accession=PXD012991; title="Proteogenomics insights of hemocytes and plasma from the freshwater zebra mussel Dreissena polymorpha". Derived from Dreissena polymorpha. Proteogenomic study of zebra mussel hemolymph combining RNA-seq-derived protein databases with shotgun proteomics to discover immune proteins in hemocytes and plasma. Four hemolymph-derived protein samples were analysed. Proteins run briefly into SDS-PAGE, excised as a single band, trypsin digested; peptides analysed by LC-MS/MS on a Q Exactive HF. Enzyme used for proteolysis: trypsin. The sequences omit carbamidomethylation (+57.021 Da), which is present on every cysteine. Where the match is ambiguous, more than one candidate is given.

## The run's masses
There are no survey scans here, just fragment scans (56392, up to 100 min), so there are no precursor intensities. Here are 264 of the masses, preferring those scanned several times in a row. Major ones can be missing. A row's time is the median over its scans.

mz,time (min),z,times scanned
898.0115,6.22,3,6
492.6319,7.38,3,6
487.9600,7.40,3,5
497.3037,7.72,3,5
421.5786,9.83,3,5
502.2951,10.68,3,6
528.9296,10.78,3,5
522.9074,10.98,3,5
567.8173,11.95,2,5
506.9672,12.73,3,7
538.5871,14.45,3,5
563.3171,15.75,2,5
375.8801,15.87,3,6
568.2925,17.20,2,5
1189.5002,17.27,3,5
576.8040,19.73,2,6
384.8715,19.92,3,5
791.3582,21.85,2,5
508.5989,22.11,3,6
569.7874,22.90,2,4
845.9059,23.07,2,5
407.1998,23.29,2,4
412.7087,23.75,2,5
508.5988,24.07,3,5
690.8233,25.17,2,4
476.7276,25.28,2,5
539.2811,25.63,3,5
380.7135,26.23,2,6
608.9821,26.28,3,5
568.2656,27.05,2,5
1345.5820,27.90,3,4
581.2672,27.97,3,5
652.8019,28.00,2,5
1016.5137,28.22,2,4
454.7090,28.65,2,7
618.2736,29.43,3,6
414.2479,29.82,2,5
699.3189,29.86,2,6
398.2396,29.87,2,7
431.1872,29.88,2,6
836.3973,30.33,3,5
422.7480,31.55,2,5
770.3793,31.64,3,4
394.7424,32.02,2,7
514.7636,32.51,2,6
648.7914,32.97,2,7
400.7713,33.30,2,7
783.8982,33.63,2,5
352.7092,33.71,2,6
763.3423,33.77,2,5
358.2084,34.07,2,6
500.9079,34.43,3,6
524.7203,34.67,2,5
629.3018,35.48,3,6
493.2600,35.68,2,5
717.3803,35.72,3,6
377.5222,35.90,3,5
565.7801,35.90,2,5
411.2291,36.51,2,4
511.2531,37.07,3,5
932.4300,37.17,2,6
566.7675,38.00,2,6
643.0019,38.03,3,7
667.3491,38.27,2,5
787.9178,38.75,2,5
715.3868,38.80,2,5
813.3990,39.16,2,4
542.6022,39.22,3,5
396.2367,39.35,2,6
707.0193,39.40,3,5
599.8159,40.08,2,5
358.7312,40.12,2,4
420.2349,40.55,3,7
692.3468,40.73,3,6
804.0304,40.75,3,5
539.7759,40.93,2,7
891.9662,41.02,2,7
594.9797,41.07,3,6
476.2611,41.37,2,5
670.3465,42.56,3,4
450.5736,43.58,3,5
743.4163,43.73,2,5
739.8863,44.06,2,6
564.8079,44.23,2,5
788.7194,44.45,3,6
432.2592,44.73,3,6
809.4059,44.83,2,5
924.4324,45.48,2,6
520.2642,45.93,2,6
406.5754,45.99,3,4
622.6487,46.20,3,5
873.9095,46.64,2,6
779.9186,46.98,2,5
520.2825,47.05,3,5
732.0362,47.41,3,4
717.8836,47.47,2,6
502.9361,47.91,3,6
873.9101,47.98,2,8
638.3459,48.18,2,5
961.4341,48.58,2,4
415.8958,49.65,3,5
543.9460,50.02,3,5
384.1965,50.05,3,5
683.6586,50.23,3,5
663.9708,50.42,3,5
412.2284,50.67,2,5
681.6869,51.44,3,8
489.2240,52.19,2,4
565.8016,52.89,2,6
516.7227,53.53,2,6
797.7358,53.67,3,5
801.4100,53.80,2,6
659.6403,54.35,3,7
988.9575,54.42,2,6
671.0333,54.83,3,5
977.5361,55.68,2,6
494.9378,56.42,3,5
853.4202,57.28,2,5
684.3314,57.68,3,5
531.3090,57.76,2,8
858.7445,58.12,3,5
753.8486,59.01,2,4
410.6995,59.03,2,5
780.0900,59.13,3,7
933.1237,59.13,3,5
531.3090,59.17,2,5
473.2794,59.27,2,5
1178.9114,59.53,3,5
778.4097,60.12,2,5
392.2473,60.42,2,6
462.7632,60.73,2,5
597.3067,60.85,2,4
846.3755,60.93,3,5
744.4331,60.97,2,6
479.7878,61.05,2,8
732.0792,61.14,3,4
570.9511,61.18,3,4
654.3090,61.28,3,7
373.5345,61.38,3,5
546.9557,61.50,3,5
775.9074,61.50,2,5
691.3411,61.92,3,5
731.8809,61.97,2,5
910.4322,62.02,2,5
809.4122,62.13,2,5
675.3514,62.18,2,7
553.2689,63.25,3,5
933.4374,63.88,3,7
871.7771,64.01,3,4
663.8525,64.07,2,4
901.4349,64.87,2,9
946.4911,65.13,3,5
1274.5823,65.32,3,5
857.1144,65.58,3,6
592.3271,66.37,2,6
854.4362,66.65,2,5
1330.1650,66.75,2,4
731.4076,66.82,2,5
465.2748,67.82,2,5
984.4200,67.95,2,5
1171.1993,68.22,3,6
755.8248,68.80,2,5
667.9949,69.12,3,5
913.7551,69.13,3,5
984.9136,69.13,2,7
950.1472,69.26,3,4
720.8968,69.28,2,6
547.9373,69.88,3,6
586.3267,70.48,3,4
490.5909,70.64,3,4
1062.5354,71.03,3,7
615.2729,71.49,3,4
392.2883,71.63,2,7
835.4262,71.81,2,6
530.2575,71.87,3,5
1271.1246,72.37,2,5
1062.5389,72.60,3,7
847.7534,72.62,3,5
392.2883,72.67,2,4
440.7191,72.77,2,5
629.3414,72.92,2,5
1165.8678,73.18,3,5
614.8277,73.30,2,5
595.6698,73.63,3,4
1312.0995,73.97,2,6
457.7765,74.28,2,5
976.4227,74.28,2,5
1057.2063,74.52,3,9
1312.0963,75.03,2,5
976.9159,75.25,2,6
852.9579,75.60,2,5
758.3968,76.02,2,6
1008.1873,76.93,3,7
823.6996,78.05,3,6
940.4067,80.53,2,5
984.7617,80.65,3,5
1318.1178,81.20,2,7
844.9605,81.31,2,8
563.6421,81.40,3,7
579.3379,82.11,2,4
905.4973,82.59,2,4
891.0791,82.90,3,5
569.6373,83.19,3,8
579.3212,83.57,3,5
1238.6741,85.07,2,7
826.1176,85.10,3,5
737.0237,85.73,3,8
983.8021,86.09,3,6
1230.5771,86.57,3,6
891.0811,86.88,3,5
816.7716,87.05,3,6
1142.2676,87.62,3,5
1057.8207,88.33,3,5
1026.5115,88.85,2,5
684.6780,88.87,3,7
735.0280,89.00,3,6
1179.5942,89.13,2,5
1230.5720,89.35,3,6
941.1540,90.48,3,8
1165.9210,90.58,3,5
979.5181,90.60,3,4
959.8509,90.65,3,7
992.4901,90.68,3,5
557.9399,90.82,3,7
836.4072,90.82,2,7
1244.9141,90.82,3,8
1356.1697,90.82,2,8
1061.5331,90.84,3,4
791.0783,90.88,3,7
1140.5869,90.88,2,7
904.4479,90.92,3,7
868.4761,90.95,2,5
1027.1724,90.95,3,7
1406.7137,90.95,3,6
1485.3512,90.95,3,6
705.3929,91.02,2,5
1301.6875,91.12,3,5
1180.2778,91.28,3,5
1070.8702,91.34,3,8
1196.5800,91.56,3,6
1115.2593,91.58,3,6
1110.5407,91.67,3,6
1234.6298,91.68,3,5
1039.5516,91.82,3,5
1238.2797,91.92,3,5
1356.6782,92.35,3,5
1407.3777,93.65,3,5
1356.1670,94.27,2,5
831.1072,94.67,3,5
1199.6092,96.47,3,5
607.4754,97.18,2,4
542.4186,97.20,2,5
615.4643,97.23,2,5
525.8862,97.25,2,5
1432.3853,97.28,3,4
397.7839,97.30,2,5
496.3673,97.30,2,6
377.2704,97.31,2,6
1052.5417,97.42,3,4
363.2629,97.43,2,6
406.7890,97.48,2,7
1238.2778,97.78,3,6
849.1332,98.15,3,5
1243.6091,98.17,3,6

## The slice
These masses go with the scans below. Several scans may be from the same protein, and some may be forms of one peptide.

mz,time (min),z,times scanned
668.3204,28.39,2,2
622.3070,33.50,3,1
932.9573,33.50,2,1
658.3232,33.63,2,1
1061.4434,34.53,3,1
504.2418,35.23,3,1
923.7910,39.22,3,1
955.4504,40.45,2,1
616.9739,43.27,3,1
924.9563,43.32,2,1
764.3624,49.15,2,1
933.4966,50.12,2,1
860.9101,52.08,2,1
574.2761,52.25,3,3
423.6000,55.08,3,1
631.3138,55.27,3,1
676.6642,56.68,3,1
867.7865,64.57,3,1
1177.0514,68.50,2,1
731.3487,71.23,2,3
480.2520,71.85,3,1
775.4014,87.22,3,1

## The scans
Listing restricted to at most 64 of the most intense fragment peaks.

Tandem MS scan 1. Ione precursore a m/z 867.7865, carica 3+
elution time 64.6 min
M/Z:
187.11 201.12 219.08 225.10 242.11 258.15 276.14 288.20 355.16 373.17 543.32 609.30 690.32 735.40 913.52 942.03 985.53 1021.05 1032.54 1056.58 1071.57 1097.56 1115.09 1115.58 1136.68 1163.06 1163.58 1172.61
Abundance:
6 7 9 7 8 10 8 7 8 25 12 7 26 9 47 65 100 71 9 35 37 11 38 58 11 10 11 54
What it could be:
* TGVDSTASGPLFQQRPYPSPGAVLR: 0.90
From: Polyglutamine-binding protein 1 (DPMN_120456, A0A9D4GJU1)
Assignments: 242.11 -> internal SGP; 258.15 -> b3; 276.14 -> internal FQ; 288.20 -> y2; 355.16 -> b4-H2O; 373.17 -> b4; 913.52 -> y16²⁺; 985.53 -> y18²⁺; 1021.05 -> y19²⁺; 1056.58 -> y10; 1071.57 -> y20²⁺; 1115.09 -> y21²⁺; 1115.58 -> y21²⁺ 13C; 1172.61 -> y22²⁺

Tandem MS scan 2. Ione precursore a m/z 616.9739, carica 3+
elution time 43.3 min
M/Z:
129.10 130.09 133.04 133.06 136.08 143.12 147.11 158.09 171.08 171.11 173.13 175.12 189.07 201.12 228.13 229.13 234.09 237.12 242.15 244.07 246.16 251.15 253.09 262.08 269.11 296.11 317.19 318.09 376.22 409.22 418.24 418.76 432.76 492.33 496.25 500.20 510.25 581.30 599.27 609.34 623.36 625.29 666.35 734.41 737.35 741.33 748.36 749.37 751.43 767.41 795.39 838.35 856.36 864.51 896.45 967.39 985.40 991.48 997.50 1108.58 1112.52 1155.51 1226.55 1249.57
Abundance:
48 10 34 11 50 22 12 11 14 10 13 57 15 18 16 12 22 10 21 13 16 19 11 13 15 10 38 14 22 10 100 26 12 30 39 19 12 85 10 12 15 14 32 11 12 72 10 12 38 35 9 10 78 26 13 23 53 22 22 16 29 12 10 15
What it could be:
* KLLHMAGIEDCYTAAR: 0.99
From: Small ribosomal subunit protein uS5 (DPMN_029942, A0A9D4RFX4)
Assignments: 133.04 -> imm(C(cam)); 136.08 -> imm(Y); 143.12 -> internal GI-CO; 158.09 -> y1-NH3; 171.11 -> internal GI; 175.12 -> y1; 229.13 -> y2-NH3; 242.15 -> internal AGI; 246.16 -> y2; 251.15 -> internal LH; 269.11 -> internal HM; 317.19 -> y3; 376.22 -> b7²⁺; 418.24 -> y4; 432.76 -> b8²⁺; 492.33 -> b4; 581.30 -> y5; 734.41 -> b7-NH3; 741.33 -> y6; 751.43 -> b7; 838.35 -> y7-H2O; 856.36 -> y7; 864.51 -> b8; 967.39 -> y8-H2O; 985.40 -> y8; 1108.58 -> b10; 1155.51 -> y10; 1226.55 -> y11
Apparently also in the isolation window: CTVQLHDTETGLSAYR [z=3] - 262.08 -> b2; 409.22 -> y3; 496.25 -> y4; 609.34 -> y5; 666.35 -> y6; 767.41 -> y7; 896.45 -> y8; 997.50 -> y9; 1112.52 -> y10

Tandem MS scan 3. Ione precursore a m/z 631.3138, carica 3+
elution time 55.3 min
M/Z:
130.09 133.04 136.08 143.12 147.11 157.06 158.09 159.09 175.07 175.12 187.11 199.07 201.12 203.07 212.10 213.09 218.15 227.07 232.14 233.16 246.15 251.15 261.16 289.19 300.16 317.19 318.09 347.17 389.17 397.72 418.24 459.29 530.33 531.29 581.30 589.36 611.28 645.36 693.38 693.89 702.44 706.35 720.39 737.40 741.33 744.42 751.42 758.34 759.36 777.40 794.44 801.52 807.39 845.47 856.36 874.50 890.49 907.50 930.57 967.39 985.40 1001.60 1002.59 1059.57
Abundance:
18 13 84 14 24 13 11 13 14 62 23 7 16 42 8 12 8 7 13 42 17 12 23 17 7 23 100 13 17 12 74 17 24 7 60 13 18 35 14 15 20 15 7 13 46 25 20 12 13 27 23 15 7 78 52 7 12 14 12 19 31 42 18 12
Relative to scan 2, this peptide measures about 43.02 Da heavier. The peaks in common include scan 2's y1, y2, y3, y4, y5, y6, y7 and y8. Shifted by that mass, divided by the ion's charge: that scan's b7 to 794.44, b7²⁺ to 397.72.
What it could be:
* K[Carbamyl]LLHMAGIEDCYTAAR: 0.80
* [Carbamyl]-KLLHMAGIEDCYTAAR: 0.05
Localization is not certain.
From: Small ribosomal subunit protein uS5 (DPMN_029942, A0A9D4RFX4)
Assignments (best match): 133.04 -> imm(C(cam)); 136.08 -> imm(Y); 158.09 -> y1-NH3; 175.12 -> y1; 246.15 -> y2; 317.19 -> y3; 397.72 -> b7²⁺; 418.24 -> y4; 581.30 -> y5; 720.39 -> b6-NH3; 737.40 -> b6; 741.33 -> y6; 777.40 -> b7-NH3; 794.44 -> b7; 856.36 -> y7; 890.49 -> b8-NH3; 907.50 -> b8; 967.39 -> y8-H2O; 985.40 -> y8

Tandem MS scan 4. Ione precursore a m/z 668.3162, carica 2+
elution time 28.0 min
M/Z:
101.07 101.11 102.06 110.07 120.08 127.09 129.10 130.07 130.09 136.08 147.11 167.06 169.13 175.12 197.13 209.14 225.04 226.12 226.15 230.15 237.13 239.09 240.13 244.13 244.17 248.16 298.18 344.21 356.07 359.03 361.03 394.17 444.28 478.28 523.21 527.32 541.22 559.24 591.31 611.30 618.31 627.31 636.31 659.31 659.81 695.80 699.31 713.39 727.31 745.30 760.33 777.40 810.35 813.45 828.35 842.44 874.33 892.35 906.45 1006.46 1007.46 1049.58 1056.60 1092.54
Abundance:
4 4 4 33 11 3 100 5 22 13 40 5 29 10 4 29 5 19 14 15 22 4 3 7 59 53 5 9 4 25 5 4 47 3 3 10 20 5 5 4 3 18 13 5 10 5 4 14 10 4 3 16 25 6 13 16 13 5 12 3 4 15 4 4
What it could be:
* EGDKEWM[Oxidation]PVTK: 0.99
From: Small ribosomal subunit protein uS5 (DPMN_029942, A0A9D4RFX4)
Assignments: 101.11 -> imm(K); 102.06 -> a1; 129.10 -> y1-H2O; 130.09 -> y1-NH3; 147.11 -> y1; 230.15 -> y2-H2O; 248.16 -> y2; 298.18 -> internal PVT; 444.28 -> y4; 527.32 -> y5-CH4SO; 541.22 -> b5-H2O; 559.24 -> b5; 591.31 -> y5; 636.31 -> prec-CH4SO²⁺; 659.31 -> prec-H2O²⁺; 659.81 -> prec-NH3²⁺; 713.39 -> y6-CH4SO; 727.31 -> b6-H2O; 745.30 -> b6; 777.40 -> y6; 828.35 -> b7-CH4SO; 842.44 -> y7-CH4SO; 874.33 -> b7-H2O; 892.35 -> b7; 906.45 -> y7

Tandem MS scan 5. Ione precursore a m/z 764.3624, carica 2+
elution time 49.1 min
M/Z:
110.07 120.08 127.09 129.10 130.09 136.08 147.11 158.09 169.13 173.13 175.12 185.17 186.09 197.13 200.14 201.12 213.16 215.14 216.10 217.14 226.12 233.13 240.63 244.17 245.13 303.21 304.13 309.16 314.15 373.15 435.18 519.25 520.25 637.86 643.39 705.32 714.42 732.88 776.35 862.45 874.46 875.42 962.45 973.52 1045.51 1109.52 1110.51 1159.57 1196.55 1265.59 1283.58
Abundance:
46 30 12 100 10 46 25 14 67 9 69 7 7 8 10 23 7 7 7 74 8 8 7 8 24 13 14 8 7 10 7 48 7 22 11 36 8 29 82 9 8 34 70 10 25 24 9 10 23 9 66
What it could be:
* IMSSFSVAADQSER: 0.99
From: PB1 domain-containing protein (DPMN_051211, A0A9D4CJ14)
Assignments: 120.08 -> imm(F); 158.09 -> y1-NH3; 175.12 -> y1; 216.10 -> internal QS; 217.14 -> a2; 245.13 -> b2; 314.15 -> b3-H2O; 519.25 -> y4; 705.32 -> y6; 776.35 -> y7; 875.42 -> y8; 962.45 -> y9; 1109.52 -> y10; 1196.55 -> y11; 1283.58 -> y12

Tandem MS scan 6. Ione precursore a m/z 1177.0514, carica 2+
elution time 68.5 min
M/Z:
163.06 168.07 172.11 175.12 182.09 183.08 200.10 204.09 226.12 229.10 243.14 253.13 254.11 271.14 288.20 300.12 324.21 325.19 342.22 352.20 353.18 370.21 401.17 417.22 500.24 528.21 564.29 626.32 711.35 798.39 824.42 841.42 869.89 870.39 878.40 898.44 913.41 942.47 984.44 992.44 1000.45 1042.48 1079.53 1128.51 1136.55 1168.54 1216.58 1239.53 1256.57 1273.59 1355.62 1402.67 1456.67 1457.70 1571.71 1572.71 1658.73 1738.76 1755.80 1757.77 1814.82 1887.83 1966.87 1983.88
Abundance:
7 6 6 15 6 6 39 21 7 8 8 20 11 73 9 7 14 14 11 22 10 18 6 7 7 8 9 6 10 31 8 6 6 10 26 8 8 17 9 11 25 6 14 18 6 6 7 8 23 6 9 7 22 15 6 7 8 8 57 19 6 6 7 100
What it could be:
* QAAVPMPSDTVQQSDSFFQNR: 0.99
From: Sulfatase N-terminal domain-containing protein (DPMN_007145, A0A9D4MSR7)
Assignments: 172.11 -> a2; 175.12 -> y1; 182.09 -> b2-H2O; 183.08 -> b2-NH3; 200.10 -> b2; 229.10 -> internal PM; 243.14 -> a3; 253.13 -> b3-H2O; 254.11 -> b3-NH3; 271.14 -> b3; 300.12 -> internal PSD; 342.22 -> a4; 352.20 -> b4-H2O; 353.18 -> b4-NH3; 370.21 -> b4; 401.17 -> internal PSDT; 417.22 -> y3; 500.24 -> internal PSDTV; 528.21 -> internal PMPSD; 564.29 -> y4; 711.35 -> y5; 798.39 -> y6; 869.89 -> y15-NH3²⁺; 870.39 -> y15-NH3²⁺ 13C; 878.40 -> y15²⁺; 913.41 -> y7; 992.44 -> y17²⁺; 1000.45 -> y8; 1079.53 -> b11-H2O; 1128.51 -> y9; 1168.54 -> prec-NH3²⁺; 1239.53 -> y10-NH3; 1256.57 -> y10; 1355.62 -> y11; 1456.67 -> y12; 1571.71 -> y13; 1572.71 -> y13 13C; 1658.73 -> y14; 1738.76 -> y15-NH3; 1755.80 -> y15; 1966.87 -> y17-NH3; 1983.88 -> y17

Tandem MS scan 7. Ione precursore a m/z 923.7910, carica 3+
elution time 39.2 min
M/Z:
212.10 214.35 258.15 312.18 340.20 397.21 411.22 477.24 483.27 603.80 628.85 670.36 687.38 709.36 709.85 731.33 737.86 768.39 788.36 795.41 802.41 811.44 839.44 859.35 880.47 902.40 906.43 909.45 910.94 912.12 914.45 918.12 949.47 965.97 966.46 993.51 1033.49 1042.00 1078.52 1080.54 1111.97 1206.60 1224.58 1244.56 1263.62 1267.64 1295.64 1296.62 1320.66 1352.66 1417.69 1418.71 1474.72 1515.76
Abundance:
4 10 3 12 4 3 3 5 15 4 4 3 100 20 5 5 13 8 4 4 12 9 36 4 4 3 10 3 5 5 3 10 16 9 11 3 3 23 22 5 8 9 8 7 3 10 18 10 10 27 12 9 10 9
What it could be:
* RTPQPSTAPGSGSAGPGGKEFDPLSSQR: 0.99
From: PB1 domain-containing protein (DPMN_051211, A0A9D4CJ14)
Assignments: 212.10 -> internal GPG; 258.15 -> b2; 340.20 -> internal PGGK; 411.22 -> b8-H2O²⁺; 477.24 -> y4; 483.27 -> b4; 603.80 -> y10²⁺; 670.36 -> y6-NH3; 687.38 -> y6; 709.36 -> y13²⁺; 737.86 -> y14²⁺; 768.39 -> b7; 802.41 -> y7; 811.44 -> a8; 839.44 -> b8; 910.94 -> b20²⁺; 918.12 -> prec-NH3³⁺; 949.47 -> y8; 965.97 -> y20²⁺; 993.51 -> b10; 1033.49 -> b22-NH3²⁺; 1042.00 -> b22²⁺; 1078.52 -> y9; 1080.54 -> b11; 1206.60 -> y10; 1224.58 -> b13; 1263.62 -> y11; 1267.64 -> a14; 1295.64 -> b14; 1320.66 -> y12; 1352.66 -> b15; 1417.69 -> y13; 1474.72 -> y14

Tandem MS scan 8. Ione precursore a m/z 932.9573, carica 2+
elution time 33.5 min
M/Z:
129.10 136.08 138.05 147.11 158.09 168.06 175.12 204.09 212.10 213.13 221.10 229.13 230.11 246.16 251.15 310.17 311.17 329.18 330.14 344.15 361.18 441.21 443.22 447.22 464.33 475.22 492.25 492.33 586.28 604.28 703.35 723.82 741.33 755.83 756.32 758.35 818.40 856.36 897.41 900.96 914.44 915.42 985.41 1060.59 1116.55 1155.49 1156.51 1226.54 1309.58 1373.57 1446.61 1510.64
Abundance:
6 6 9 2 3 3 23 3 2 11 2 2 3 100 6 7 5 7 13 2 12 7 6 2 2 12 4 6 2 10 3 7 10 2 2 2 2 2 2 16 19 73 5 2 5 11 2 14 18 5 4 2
Compared with scan 2, the neutral mass is about 16.00 Da heavier. Shared peaks include that scan's b4, y1, y2, y6, y7, y8, y10 and y11.
What it could be:
* KLLHM[Oxidation]AGIEDCYTAAR: 0.99
From: Small ribosomal subunit protein uS5 (DPMN_029942, A0A9D4RFX4)
Assignments: 136.08 -> imm(Y); 158.09 -> y1-NH3; 175.12 -> y1; 229.13 -> y2-NH3; 246.16 -> y2; 464.33 -> a4; 492.33 -> b4; 723.82 -> y13-CH4SO²⁺; 741.33 -> y6; 755.83 -> y13²⁺; 856.36 -> y7; 900.96 -> prec-CH4SO²⁺; 985.41 -> y8; 1155.49 -> y10; 1226.54 -> y11; 1309.58 -> y12-CH4SO; 1373.57 -> y12; 1510.64 -> y13

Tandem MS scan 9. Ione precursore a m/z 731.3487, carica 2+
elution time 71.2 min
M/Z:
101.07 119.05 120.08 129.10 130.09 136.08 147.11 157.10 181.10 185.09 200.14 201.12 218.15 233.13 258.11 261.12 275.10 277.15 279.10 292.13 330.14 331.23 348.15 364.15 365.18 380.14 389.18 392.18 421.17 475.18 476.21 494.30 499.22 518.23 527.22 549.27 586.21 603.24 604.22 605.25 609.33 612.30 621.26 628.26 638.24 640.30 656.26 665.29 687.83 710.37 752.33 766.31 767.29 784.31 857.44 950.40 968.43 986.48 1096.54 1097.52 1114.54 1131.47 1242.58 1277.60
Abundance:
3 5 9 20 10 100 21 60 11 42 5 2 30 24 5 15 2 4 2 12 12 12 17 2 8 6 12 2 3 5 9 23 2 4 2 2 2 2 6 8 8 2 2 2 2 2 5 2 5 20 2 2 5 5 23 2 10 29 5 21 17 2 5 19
What it could be:
* SPYQEFTDYLAK: 0.99
From: Small ribosomal subunit protein uS5 (DPMN_029942, A0A9D4RFX4)
Assignments: 101.07 -> imm(Q); 120.08 -> imm(F); 129.10 -> y1-H2O; 130.09 -> y1-NH3; 136.08 -> imm(Y); 147.11 -> y1; 157.10 -> a2; 185.09 -> b2; 200.14 -> y2-H2O; 201.12 -> y2-NH3; 218.15 -> y2; 233.13 -> internal PY-CO; 258.11 -> internal QE; 261.12 -> internal PY; 277.15 -> internal YL; 279.10 -> internal DY; 292.13 -> internal YQ; 330.14 -> b3-H2O; 331.23 -> y3; 348.15 -> b3; 364.15 -> internal FTD; 380.14 -> internal TDY; 389.18 -> internal PYQ; 392.18 -> internal DYL; 421.17 -> internal YQE; 476.21 -> b4; 494.30 -> y4; 527.22 -> internal FTDY; 605.25 -> b5; 609.33 -> y5; 665.29 -> internal PYQEF; 687.83 -> y11²⁺; 710.37 -> y6; 752.33 -> b6; 857.44 -> y7; 986.48 -> y8; 1096.54 -> y9-H2O; 1097.52 -> y9-NH3; 1114.54 -> y9; 1277.60 -> y10

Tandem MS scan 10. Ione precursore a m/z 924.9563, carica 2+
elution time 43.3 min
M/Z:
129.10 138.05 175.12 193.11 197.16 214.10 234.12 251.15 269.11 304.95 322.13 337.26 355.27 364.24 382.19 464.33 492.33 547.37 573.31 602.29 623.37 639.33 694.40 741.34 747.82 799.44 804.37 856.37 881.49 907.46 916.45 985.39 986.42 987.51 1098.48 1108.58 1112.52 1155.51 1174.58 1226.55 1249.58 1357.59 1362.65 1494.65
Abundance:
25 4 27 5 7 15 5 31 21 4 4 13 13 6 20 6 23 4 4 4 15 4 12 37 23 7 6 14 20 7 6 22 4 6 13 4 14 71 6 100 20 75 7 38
Same neutral mass as scan 2, at another charge and at about the same time. The peaks in common include that scan's b4, b10, y1, y6, y7, y8, y10 and y11.
What it could be:
* KLLHMAGIEDCYTAAR: 0.99
From: Small ribosomal subunit protein uS5 (DPMN_029942, A0A9D4RFX4)
Assignments: 175.12 -> y1; 251.15 -> internal LH; 269.11 -> internal HM; 337.26 -> b3-H2O; 355.27 -> b3; 364.24 -> internal LLH; 382.19 -> internal LHM; 464.33 -> a4; 492.33 -> b4; 623.37 -> b5; 694.40 -> b6; 741.34 -> y6; 747.82 -> y13²⁺; 804.37 -> y14²⁺; 856.37 -> y7; 916.45 -> prec-NH3²⁺; 985.39 -> y8; 1098.48 -> y9; 1108.58 -> b10; 1155.51 -> y10; 1226.55 -> y11; 1357.59 -> y12; 1494.65 -> y13

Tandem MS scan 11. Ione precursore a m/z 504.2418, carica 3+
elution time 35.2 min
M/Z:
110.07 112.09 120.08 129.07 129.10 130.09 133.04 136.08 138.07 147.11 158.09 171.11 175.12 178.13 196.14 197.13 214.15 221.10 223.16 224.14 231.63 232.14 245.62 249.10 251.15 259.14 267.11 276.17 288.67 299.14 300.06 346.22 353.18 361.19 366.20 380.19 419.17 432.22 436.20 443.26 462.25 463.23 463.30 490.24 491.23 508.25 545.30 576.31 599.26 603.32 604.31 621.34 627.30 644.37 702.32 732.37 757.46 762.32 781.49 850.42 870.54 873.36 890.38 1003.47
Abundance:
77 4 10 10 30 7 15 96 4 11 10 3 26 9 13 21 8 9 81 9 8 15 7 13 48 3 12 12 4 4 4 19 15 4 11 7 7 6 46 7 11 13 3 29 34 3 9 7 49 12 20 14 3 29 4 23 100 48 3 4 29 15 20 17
What it could be:
* QIEHLQYYCTR: 0.99
From: Uncharacterized protein (DPMN_129771, A0A9D4H3B7)
Assignments: 110.07 -> imm(H); 112.09 -> imm(R-NH3); 133.04 -> imm(C(cam)); 136.08 -> imm(Y); 158.09 -> y1-NH3; 175.12 -> y1; 214.15 -> a2; 223.16 -> internal HL-CO; 224.14 -> b2-H2O; 245.62 -> b4-H2O²⁺; 249.10 -> internal EH-H2O; 251.15 -> internal HL; 259.14 -> y2-NH3; 267.11 -> internal EH; 276.17 -> y2; 353.18 -> b3-H2O; 366.20 -> b6-H2O²⁺; 380.19 -> internal IEH; 419.17 -> y3-NH3; 436.20 -> y3; 490.24 -> b4-H2O; 491.23 -> b4-NH3; 508.25 -> b4; 599.26 -> y4; 603.32 -> b5-H2O; 604.31 -> b5-NH3; 621.34 -> b5; 732.37 -> b6-NH3; 762.32 -> y5; 873.36 -> y6-NH3; 890.38 -> y6; 1003.47 -> y7

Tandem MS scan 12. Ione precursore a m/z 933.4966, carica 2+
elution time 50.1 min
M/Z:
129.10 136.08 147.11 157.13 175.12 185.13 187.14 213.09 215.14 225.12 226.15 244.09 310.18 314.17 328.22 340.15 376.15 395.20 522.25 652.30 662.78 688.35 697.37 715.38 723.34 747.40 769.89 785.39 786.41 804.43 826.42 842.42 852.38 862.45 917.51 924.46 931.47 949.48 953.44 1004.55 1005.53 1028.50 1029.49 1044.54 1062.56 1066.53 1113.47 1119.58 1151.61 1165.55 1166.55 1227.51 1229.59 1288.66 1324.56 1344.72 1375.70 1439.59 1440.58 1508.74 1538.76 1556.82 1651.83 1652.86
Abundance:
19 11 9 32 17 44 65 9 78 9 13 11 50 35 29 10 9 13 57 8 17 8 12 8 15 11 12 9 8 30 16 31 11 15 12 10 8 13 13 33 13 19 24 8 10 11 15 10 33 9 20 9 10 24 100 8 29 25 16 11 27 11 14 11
What it could be: none found
Several fragments fit a peptide of similar m/z: ALEIDPNCTEAQEGYR [z=2] - 175.12 -> y1; 185.13 -> b2; 314.17 -> b3; 395.20 -> y3; 652.30 -> y5; 723.34 -> y6; 852.38 -> y7; 953.44 -> y8; 1227.51 -> y10; 1324.56 -> y11; 1439.59 -> y12

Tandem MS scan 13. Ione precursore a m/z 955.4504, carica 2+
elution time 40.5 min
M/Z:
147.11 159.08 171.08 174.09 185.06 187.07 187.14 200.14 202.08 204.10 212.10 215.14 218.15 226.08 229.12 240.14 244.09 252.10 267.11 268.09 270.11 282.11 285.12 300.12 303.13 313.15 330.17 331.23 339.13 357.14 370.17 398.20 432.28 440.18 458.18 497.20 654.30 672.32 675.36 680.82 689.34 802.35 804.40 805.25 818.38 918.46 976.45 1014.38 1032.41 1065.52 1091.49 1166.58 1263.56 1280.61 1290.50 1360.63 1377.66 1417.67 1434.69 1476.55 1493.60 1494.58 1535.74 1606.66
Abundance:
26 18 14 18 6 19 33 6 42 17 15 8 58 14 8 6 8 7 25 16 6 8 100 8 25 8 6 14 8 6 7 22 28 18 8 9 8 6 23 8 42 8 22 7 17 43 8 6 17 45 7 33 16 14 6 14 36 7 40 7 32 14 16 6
What it could be:
* ESTGTGPNTFNENETIAK: 0.90
From: Uncharacterized protein (DPMN_011642, A0A9D4S078)
Assignments: 147.11 -> y1; 159.08 -> internal TG; 187.14 -> internal TI-CO; 200.14 -> y2-H2O; 212.10 -> internal PN; 215.14 -> internal TI; 218.15 -> y2; 226.08 -> internal NE-H2O; 244.09 -> internal NE; 300.12 -> b3-H2O; 313.15 -> internal PNT; 331.23 -> y3; 357.14 -> b4-H2O; 370.17 -> internal TGPN; 432.28 -> y4; 458.18 -> b5-H2O; 675.36 -> y6; 680.82 -> y12-NH3²⁺; 689.34 -> y12²⁺; 804.40 -> y7; 918.46 -> y8; 1065.52 -> y9; 1166.58 -> y10; 1280.61 -> y11; 1360.63 -> y12-NH3; 1377.66 -> y12; 1417.67 -> y13-NH3; 1434.69 -> y13; 1535.74 -> y14

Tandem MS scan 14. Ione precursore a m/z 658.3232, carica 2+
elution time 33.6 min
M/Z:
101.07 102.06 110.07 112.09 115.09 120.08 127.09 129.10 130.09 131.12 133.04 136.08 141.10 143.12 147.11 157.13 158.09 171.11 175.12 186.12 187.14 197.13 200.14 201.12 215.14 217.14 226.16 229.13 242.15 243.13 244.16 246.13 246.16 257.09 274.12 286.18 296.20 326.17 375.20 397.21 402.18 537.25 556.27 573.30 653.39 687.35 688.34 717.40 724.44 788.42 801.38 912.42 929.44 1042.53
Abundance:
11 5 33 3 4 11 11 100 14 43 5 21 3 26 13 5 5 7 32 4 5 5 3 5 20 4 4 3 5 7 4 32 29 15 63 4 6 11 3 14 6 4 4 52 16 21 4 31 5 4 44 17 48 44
What it could be:
* LCIQNNPTEAR: 0.99
From: RRM domain-containing protein (DPMN_128409, A0A9D4K041)
Assignments: 101.07 -> imm(Q); 102.06 -> imm(E); 112.09 -> imm(R-NH3); 133.04 -> imm(C(cam)); 158.09 -> y1-NH3; 175.12 -> y1; 229.13 -> y2-NH3; 242.15 -> internal IQ; 246.13 -> a2; 246.16 -> y2; 274.12 -> b2; 375.20 -> y3; 402.18 -> internal CIQ; 556.27 -> y5-NH3; 573.30 -> y5; 687.35 -> y6; 801.38 -> y7; 912.42 -> y8-NH3; 929.44 -> y8; 1042.53 -> y9

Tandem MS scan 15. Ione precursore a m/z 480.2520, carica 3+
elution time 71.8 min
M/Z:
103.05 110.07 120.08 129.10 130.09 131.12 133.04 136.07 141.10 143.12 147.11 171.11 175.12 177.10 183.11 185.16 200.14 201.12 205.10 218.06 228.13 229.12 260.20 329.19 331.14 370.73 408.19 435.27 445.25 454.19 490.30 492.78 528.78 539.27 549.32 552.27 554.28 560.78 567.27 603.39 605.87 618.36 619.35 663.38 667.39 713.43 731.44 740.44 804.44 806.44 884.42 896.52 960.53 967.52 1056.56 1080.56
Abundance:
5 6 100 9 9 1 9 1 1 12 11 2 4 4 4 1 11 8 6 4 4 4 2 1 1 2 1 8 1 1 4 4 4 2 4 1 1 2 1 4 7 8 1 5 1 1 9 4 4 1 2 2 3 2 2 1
What it could be:
* FGLCGVHLM[Oxidation]FLK selected as M+1: 0.99
From: Uncharacterized protein (DPMN_129771, A0A9D4H3B7)
Assignments: 110.07 -> imm(H); 120.08 -> imm(F); 129.10 -> y1-H2O; 130.09 -> y1-NH3; 133.04 -> imm(C(cam)); 143.12 -> internal GL-CO; 147.11 -> y1; 171.11 -> internal GL; 177.10 -> a2; 205.10 -> b2; 218.06 -> internal CG; 260.20 -> y2; 331.14 -> internal GLC; 408.19 -> internal LM[Oxidation]F; 454.19 -> internal CGVH; 490.30 -> y4-CH4SO; 528.78 -> y9-CH4SO²⁺; 552.27 -> y9-NH3²⁺; 560.78 -> y9²⁺; 603.39 -> y5-CH4SO; 667.39 -> y5; 740.44 -> y6-CH4SO; 804.44 -> y6; 960.53 -> y8; 1056.56 -> y9-CH4SO

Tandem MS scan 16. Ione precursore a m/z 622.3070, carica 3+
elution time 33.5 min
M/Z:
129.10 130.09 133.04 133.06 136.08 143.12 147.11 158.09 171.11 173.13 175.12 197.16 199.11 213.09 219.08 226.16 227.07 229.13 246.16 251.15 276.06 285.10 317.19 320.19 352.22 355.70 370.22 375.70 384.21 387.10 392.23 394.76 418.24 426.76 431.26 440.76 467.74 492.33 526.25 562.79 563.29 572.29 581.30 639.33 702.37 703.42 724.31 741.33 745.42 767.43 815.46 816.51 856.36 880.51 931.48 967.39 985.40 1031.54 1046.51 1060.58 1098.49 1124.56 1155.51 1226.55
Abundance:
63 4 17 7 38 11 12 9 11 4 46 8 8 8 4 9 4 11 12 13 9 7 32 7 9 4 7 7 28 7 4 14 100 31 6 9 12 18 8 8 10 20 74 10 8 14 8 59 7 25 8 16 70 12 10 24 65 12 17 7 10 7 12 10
Same neutral mass as scan 8, in a different charge state and at about the same time. Shared peaks include scan 8's b4, y1, y2, y6, y7, y8, y10 and y11.
What it could be:
* KLLHM[Oxidation]AGIEDCYTAAR: 0.99
From: Small ribosomal subunit protein uS5 (DPMN_029942, A0A9D4RFX4)
Assignments: 133.04 -> imm(C(cam)); 136.08 -> imm(Y); 143.12 -> internal GI-CO; 158.09 -> y1-NH3; 171.11 -> internal GI; 175.12 -> y1; 219.08 -> internal M[Oxidation]A; 229.13 -> y2-NH3; 246.16 -> y2; 251.15 -> internal LH; 276.06 -> internal DC; 285.10 -> internal HM[Oxidation]; 317.19 -> y3; 320.19 -> b5²⁺; 355.70 -> b6²⁺; 375.70 -> b7-NH3²⁺; 384.21 -> b7²⁺; 418.24 -> y4; 440.76 -> b8²⁺; 492.33 -> b4; 562.79 -> b10²⁺; 563.29 -> y5-H2O; 581.30 -> y5; 703.42 -> b7-CH4SO; 724.31 -> y6-NH3; 741.33 -> y6; 767.43 -> b7; 816.51 -> b8-CH4SO; 856.36 -> y7; 880.51 -> b8; 967.39 -> y8-H2O; 985.40 -> y8; 1060.58 -> b10-CH4SO; 1098.49 -> y9; 1155.51 -> y10; 1226.55 -> y11

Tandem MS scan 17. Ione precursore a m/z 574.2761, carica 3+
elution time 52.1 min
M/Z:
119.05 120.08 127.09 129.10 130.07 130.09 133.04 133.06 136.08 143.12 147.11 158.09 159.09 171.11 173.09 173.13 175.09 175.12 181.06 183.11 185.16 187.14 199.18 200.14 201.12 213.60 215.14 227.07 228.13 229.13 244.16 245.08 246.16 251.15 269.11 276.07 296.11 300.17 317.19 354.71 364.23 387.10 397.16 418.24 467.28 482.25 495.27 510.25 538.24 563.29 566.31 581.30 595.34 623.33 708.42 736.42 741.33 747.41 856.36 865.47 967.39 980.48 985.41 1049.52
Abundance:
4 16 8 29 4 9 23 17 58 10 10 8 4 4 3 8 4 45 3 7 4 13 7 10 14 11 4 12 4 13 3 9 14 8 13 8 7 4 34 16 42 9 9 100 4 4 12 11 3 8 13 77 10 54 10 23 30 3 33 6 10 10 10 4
Against scan 10, this peptide measures about 128.09 Da lighter. Recurring here: scan 10's y1, y6, y7 and y8. Moved by the same mass: scan 10's b4 to 364.23 (b3 here), b5 to 495.27 (b4 here), b6 to 566.31 (b5 here), b10 to 980.48 (b9 here).
What it could be:
* LLHMAGIEDCYTAAR: 0.99
From: Small ribosomal subunit protein uS5 (DPMN_029942, A0A9D4RFX4)
Assignments: 133.04 -> imm(C(cam)); 136.08 -> imm(Y); 143.12 -> internal GI-CO; 158.09 -> y1-NH3; 171.11 -> internal GI; 173.09 -> internal TA; 175.12 -> y1; 199.18 -> a2; 227.07 -> internal ED-H2O; 229.13 -> y2-NH3; 245.08 -> internal ED; 246.16 -> y2; 251.15 -> internal LH; 269.11 -> internal HM; 276.07 -> internal DC; 300.17 -> y3-NH3; 317.19 -> y3; 364.23 -> b3; 397.16 -> internal HMAG; 418.24 -> y4; 467.28 -> a4; 495.27 -> b4; 563.29 -> y5-H2O; 566.31 -> b5; 581.30 -> y5; 595.34 -> a6; 623.33 -> b6; 708.42 -> a7; 736.42 -> b7; 741.33 -> y6; 856.36 -> y7; 865.47 -> b8; 967.39 -> y8-H2O; 980.48 -> b9; 985.41 -> y8

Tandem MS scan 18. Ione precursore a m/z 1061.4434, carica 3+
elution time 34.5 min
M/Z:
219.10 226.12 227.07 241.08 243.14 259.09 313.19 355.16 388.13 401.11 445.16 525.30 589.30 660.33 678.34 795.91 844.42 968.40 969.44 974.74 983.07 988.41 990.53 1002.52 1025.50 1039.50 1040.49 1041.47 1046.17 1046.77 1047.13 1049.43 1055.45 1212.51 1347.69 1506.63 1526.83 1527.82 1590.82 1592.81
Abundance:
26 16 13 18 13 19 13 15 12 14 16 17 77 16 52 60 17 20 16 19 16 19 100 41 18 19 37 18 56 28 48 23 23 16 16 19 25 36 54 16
What it could be: unidentified

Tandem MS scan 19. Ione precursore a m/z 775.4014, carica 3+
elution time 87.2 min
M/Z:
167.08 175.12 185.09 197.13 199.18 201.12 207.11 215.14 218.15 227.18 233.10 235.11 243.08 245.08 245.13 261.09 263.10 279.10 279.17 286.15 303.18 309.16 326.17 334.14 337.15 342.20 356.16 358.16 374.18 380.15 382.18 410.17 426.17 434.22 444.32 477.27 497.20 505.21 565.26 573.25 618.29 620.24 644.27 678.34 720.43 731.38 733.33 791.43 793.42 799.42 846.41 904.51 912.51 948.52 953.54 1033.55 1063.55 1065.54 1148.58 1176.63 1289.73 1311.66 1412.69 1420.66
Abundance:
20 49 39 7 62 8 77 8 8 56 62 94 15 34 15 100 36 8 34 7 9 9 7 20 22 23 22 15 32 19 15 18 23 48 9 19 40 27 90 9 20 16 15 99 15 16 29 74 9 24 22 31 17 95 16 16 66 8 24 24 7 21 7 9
What it could be:
* ILITNEDITYDELLLMMQR: 0.99
From: PB1 domain-containing protein (DPMN_051211, A0A9D4CJ14)
Assignments: 175.12 -> y1; 199.18 -> a2; 227.18 -> b2; 286.15 -> y2-NH3; 303.18 -> y2; 358.16 -> internal EDI; 380.15 -> internal TYD; 434.22 -> y3; 565.26 -> y4; 678.34 -> y5; 791.43 -> y6; 799.42 -> b7; 904.51 -> y7; 912.51 -> b8; 1033.55 -> y8; 1148.58 -> y9; 1176.63 -> b10; 1311.66 -> y10; 1412.69 -> y11

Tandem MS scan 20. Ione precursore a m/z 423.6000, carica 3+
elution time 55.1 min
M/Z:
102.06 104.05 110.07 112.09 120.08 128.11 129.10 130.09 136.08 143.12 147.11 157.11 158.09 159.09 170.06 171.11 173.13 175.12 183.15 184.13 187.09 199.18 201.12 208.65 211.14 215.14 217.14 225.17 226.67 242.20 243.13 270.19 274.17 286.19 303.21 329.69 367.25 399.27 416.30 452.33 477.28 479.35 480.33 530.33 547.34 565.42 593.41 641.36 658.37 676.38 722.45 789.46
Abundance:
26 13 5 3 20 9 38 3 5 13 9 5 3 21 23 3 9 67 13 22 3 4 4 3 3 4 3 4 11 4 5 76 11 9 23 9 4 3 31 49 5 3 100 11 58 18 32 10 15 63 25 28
What it could be:
* NIGPKVIMIRK: 0.50
From: Uncharacterized protein (DPMN_032334, A0A9D4RIU1), if the peptide is right
Assignments: 104.05 -> imm(M); 112.09 -> imm(R-NH3); 129.10 -> y1-H2O; 130.09 -> y1-NH3; 147.11 -> y1; 208.65 -> y3²⁺; 274.17 -> y4²⁺; 286.19 -> y2-NH3; 303.21 -> y2; 399.27 -> y3-NH3; 416.30 -> y3; 547.34 -> y4; 722.45 -> b7

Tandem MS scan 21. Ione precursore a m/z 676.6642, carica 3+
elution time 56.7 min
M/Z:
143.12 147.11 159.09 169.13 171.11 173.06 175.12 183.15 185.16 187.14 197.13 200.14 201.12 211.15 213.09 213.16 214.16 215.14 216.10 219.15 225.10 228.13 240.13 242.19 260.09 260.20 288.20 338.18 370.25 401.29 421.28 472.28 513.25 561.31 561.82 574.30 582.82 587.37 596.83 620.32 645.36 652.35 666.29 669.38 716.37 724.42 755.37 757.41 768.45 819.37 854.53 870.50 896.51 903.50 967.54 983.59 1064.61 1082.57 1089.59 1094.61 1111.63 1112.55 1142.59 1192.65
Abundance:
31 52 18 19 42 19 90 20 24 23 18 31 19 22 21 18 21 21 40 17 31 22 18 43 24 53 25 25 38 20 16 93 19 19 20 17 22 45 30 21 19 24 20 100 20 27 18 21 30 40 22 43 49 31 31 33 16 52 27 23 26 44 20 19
What it could be: no reliable match

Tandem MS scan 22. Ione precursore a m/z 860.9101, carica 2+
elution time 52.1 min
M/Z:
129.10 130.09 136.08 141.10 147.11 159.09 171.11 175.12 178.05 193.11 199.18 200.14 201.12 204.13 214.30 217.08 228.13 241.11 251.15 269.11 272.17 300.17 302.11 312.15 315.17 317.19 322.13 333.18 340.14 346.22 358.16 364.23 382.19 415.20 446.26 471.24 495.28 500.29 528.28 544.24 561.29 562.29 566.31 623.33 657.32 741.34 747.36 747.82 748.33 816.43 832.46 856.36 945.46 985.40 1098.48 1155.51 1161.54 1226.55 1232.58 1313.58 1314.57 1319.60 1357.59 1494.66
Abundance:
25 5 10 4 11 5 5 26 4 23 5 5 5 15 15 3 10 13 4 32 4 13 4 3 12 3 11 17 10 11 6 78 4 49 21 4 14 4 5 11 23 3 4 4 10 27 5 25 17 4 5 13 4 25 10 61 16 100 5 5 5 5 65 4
The same neutral mass as scan 17, in a different charge state and at about the same time. The peaks in common include scan 17's b4, b5, b6, y1, y3, y6, y7 and y8.
What it could be:
* LLHMAGIEDCYTAAR: 0.99
From: Small ribosomal subunit protein uS5 (DPMN_029942, A0A9D4RFX4)
Assignments: 136.08 -> imm(Y); 171.11 -> internal GI; 175.12 -> y1; 199.18 -> a2; 241.11 -> internal HM-CO; 251.15 -> internal LH; 269.11 -> internal HM; 300.17 -> y3-NH3; 317.19 -> y3; 340.14 -> internal HMA; 346.22 -> b3-H2O; 358.16 -> internal IED; 364.23 -> b3; 382.19 -> internal LHM; 495.28 -> b4; 566.31 -> b5; 623.33 -> b6; 741.34 -> y6; 747.82 -> y13²⁺; 856.36 -> y7; 985.40 -> y8; 1098.48 -> y9; 1155.51 -> y10; 1226.55 -> y11; 1357.59 -> y12; 1494.66 -> y13

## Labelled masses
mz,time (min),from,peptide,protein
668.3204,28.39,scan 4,EGDKEWM[Oxidation]PVTK,Small ribosomal subunit protein uS5 (A0A9D4RFX4)
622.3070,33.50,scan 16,KLLHM[Oxidation]AGIEDCYTAAR,Small ribosomal subunit protein uS5 (A0A9D4RFX4)
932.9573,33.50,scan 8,KLLHM[Oxidation]AGIEDCYTAAR,Small ribosomal subunit protein uS5 (A0A9D4RFX4)
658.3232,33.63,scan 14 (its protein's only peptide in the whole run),LCIQNNPTEAR,RRM domain-containing protein (A0A9D4K041) (rests on one peptide)
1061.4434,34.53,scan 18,unlabelled,-
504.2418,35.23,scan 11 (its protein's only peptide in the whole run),QIEHLQYYCTR,Uncharacterized protein (A0A9D4H3B7) (rests on one peptide)
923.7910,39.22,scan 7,RTPQPSTAPGSGSAGPGGKEFDPLSSQR,PB1 domain-containing protein (A0A9D4CJ14)
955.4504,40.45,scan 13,ESTGTGPNTFNENETIAK,Uncharacterized protein (A0A9D4S078)
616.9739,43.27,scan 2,KLLHMAGIEDCYTAAR,Small ribosomal subunit protein uS5 (A0A9D4RFX4)
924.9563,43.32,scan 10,KLLHMAGIEDCYTAAR,Small ribosomal subunit protein uS5 (A0A9D4RFX4)
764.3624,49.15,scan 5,IMSSFSVAADQSER,PB1 domain-containing protein (A0A9D4CJ14)
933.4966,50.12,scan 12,unlabelled,-
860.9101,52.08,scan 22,LLHMAGIEDCYTAAR,Small ribosomal subunit protein uS5 (A0A9D4RFX4)
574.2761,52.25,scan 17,LLHMAGIEDCYTAAR,Small ribosomal subunit protein uS5 (A0A9D4RFX4)
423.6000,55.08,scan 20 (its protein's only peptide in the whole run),NIGPKVIMIRK (uncertain),"Uncharacterized protein (A0A9D4RIU1), if the peptide is right (rests on one peptide)"
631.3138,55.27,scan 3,K[Carbamyl]LLHMAGIEDCYTAAR (site uncertain),Small ribosomal subunit protein uS5 (A0A9D4RFX4)
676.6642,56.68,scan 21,unlabelled,-
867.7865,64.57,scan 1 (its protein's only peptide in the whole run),TGVDSTASGPLFQQRPYPSPGAVLR,Polyglutamine-binding protein 1 (A0A9D4GJU1) (rests on one peptide)
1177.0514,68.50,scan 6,QAAVPMPSDTVQQSDSFFQNR,Sulfatase N-terminal domain-containing protein (A0A9D4MSR7)
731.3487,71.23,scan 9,SPYQEFTDYLAK,Small ribosomal subunit protein uS5 (A0A9D4RFX4)
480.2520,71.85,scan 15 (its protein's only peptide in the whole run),FGLCGVHLM[Oxidation]FLK selected as M+1,Uncharacterized protein (A0A9D4H3B7) (rests on one peptide)
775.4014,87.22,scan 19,ILITNEDITYDELLLMMQR,PB1 domain-containing protein (A0A9D4CJ14)

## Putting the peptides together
- Scans 2, 3, 4, 8, 9, 10, 16, 17 and 22: 4 peptides of Small ribosomal subunit protein uS5 (DPMN_029942, A0A9D4RFX4). These scans cover residues 52-62, 209-224 and 261-272 of its 287 residues.
- Scans 5, 7 and 19: 3 peptides of PB1 domain-containing protein (DPMN_051211, A0A9D4CJ14). These scans cover residues 25-43, 153-180 and 188-201 of its 487 residues.
- Scans 11 and 15: 2 peptides of Uncharacterized protein (DPMN_129771, A0A9D4H3B7). These scans cover residues 4-14 and 52-63 of its 77 residues.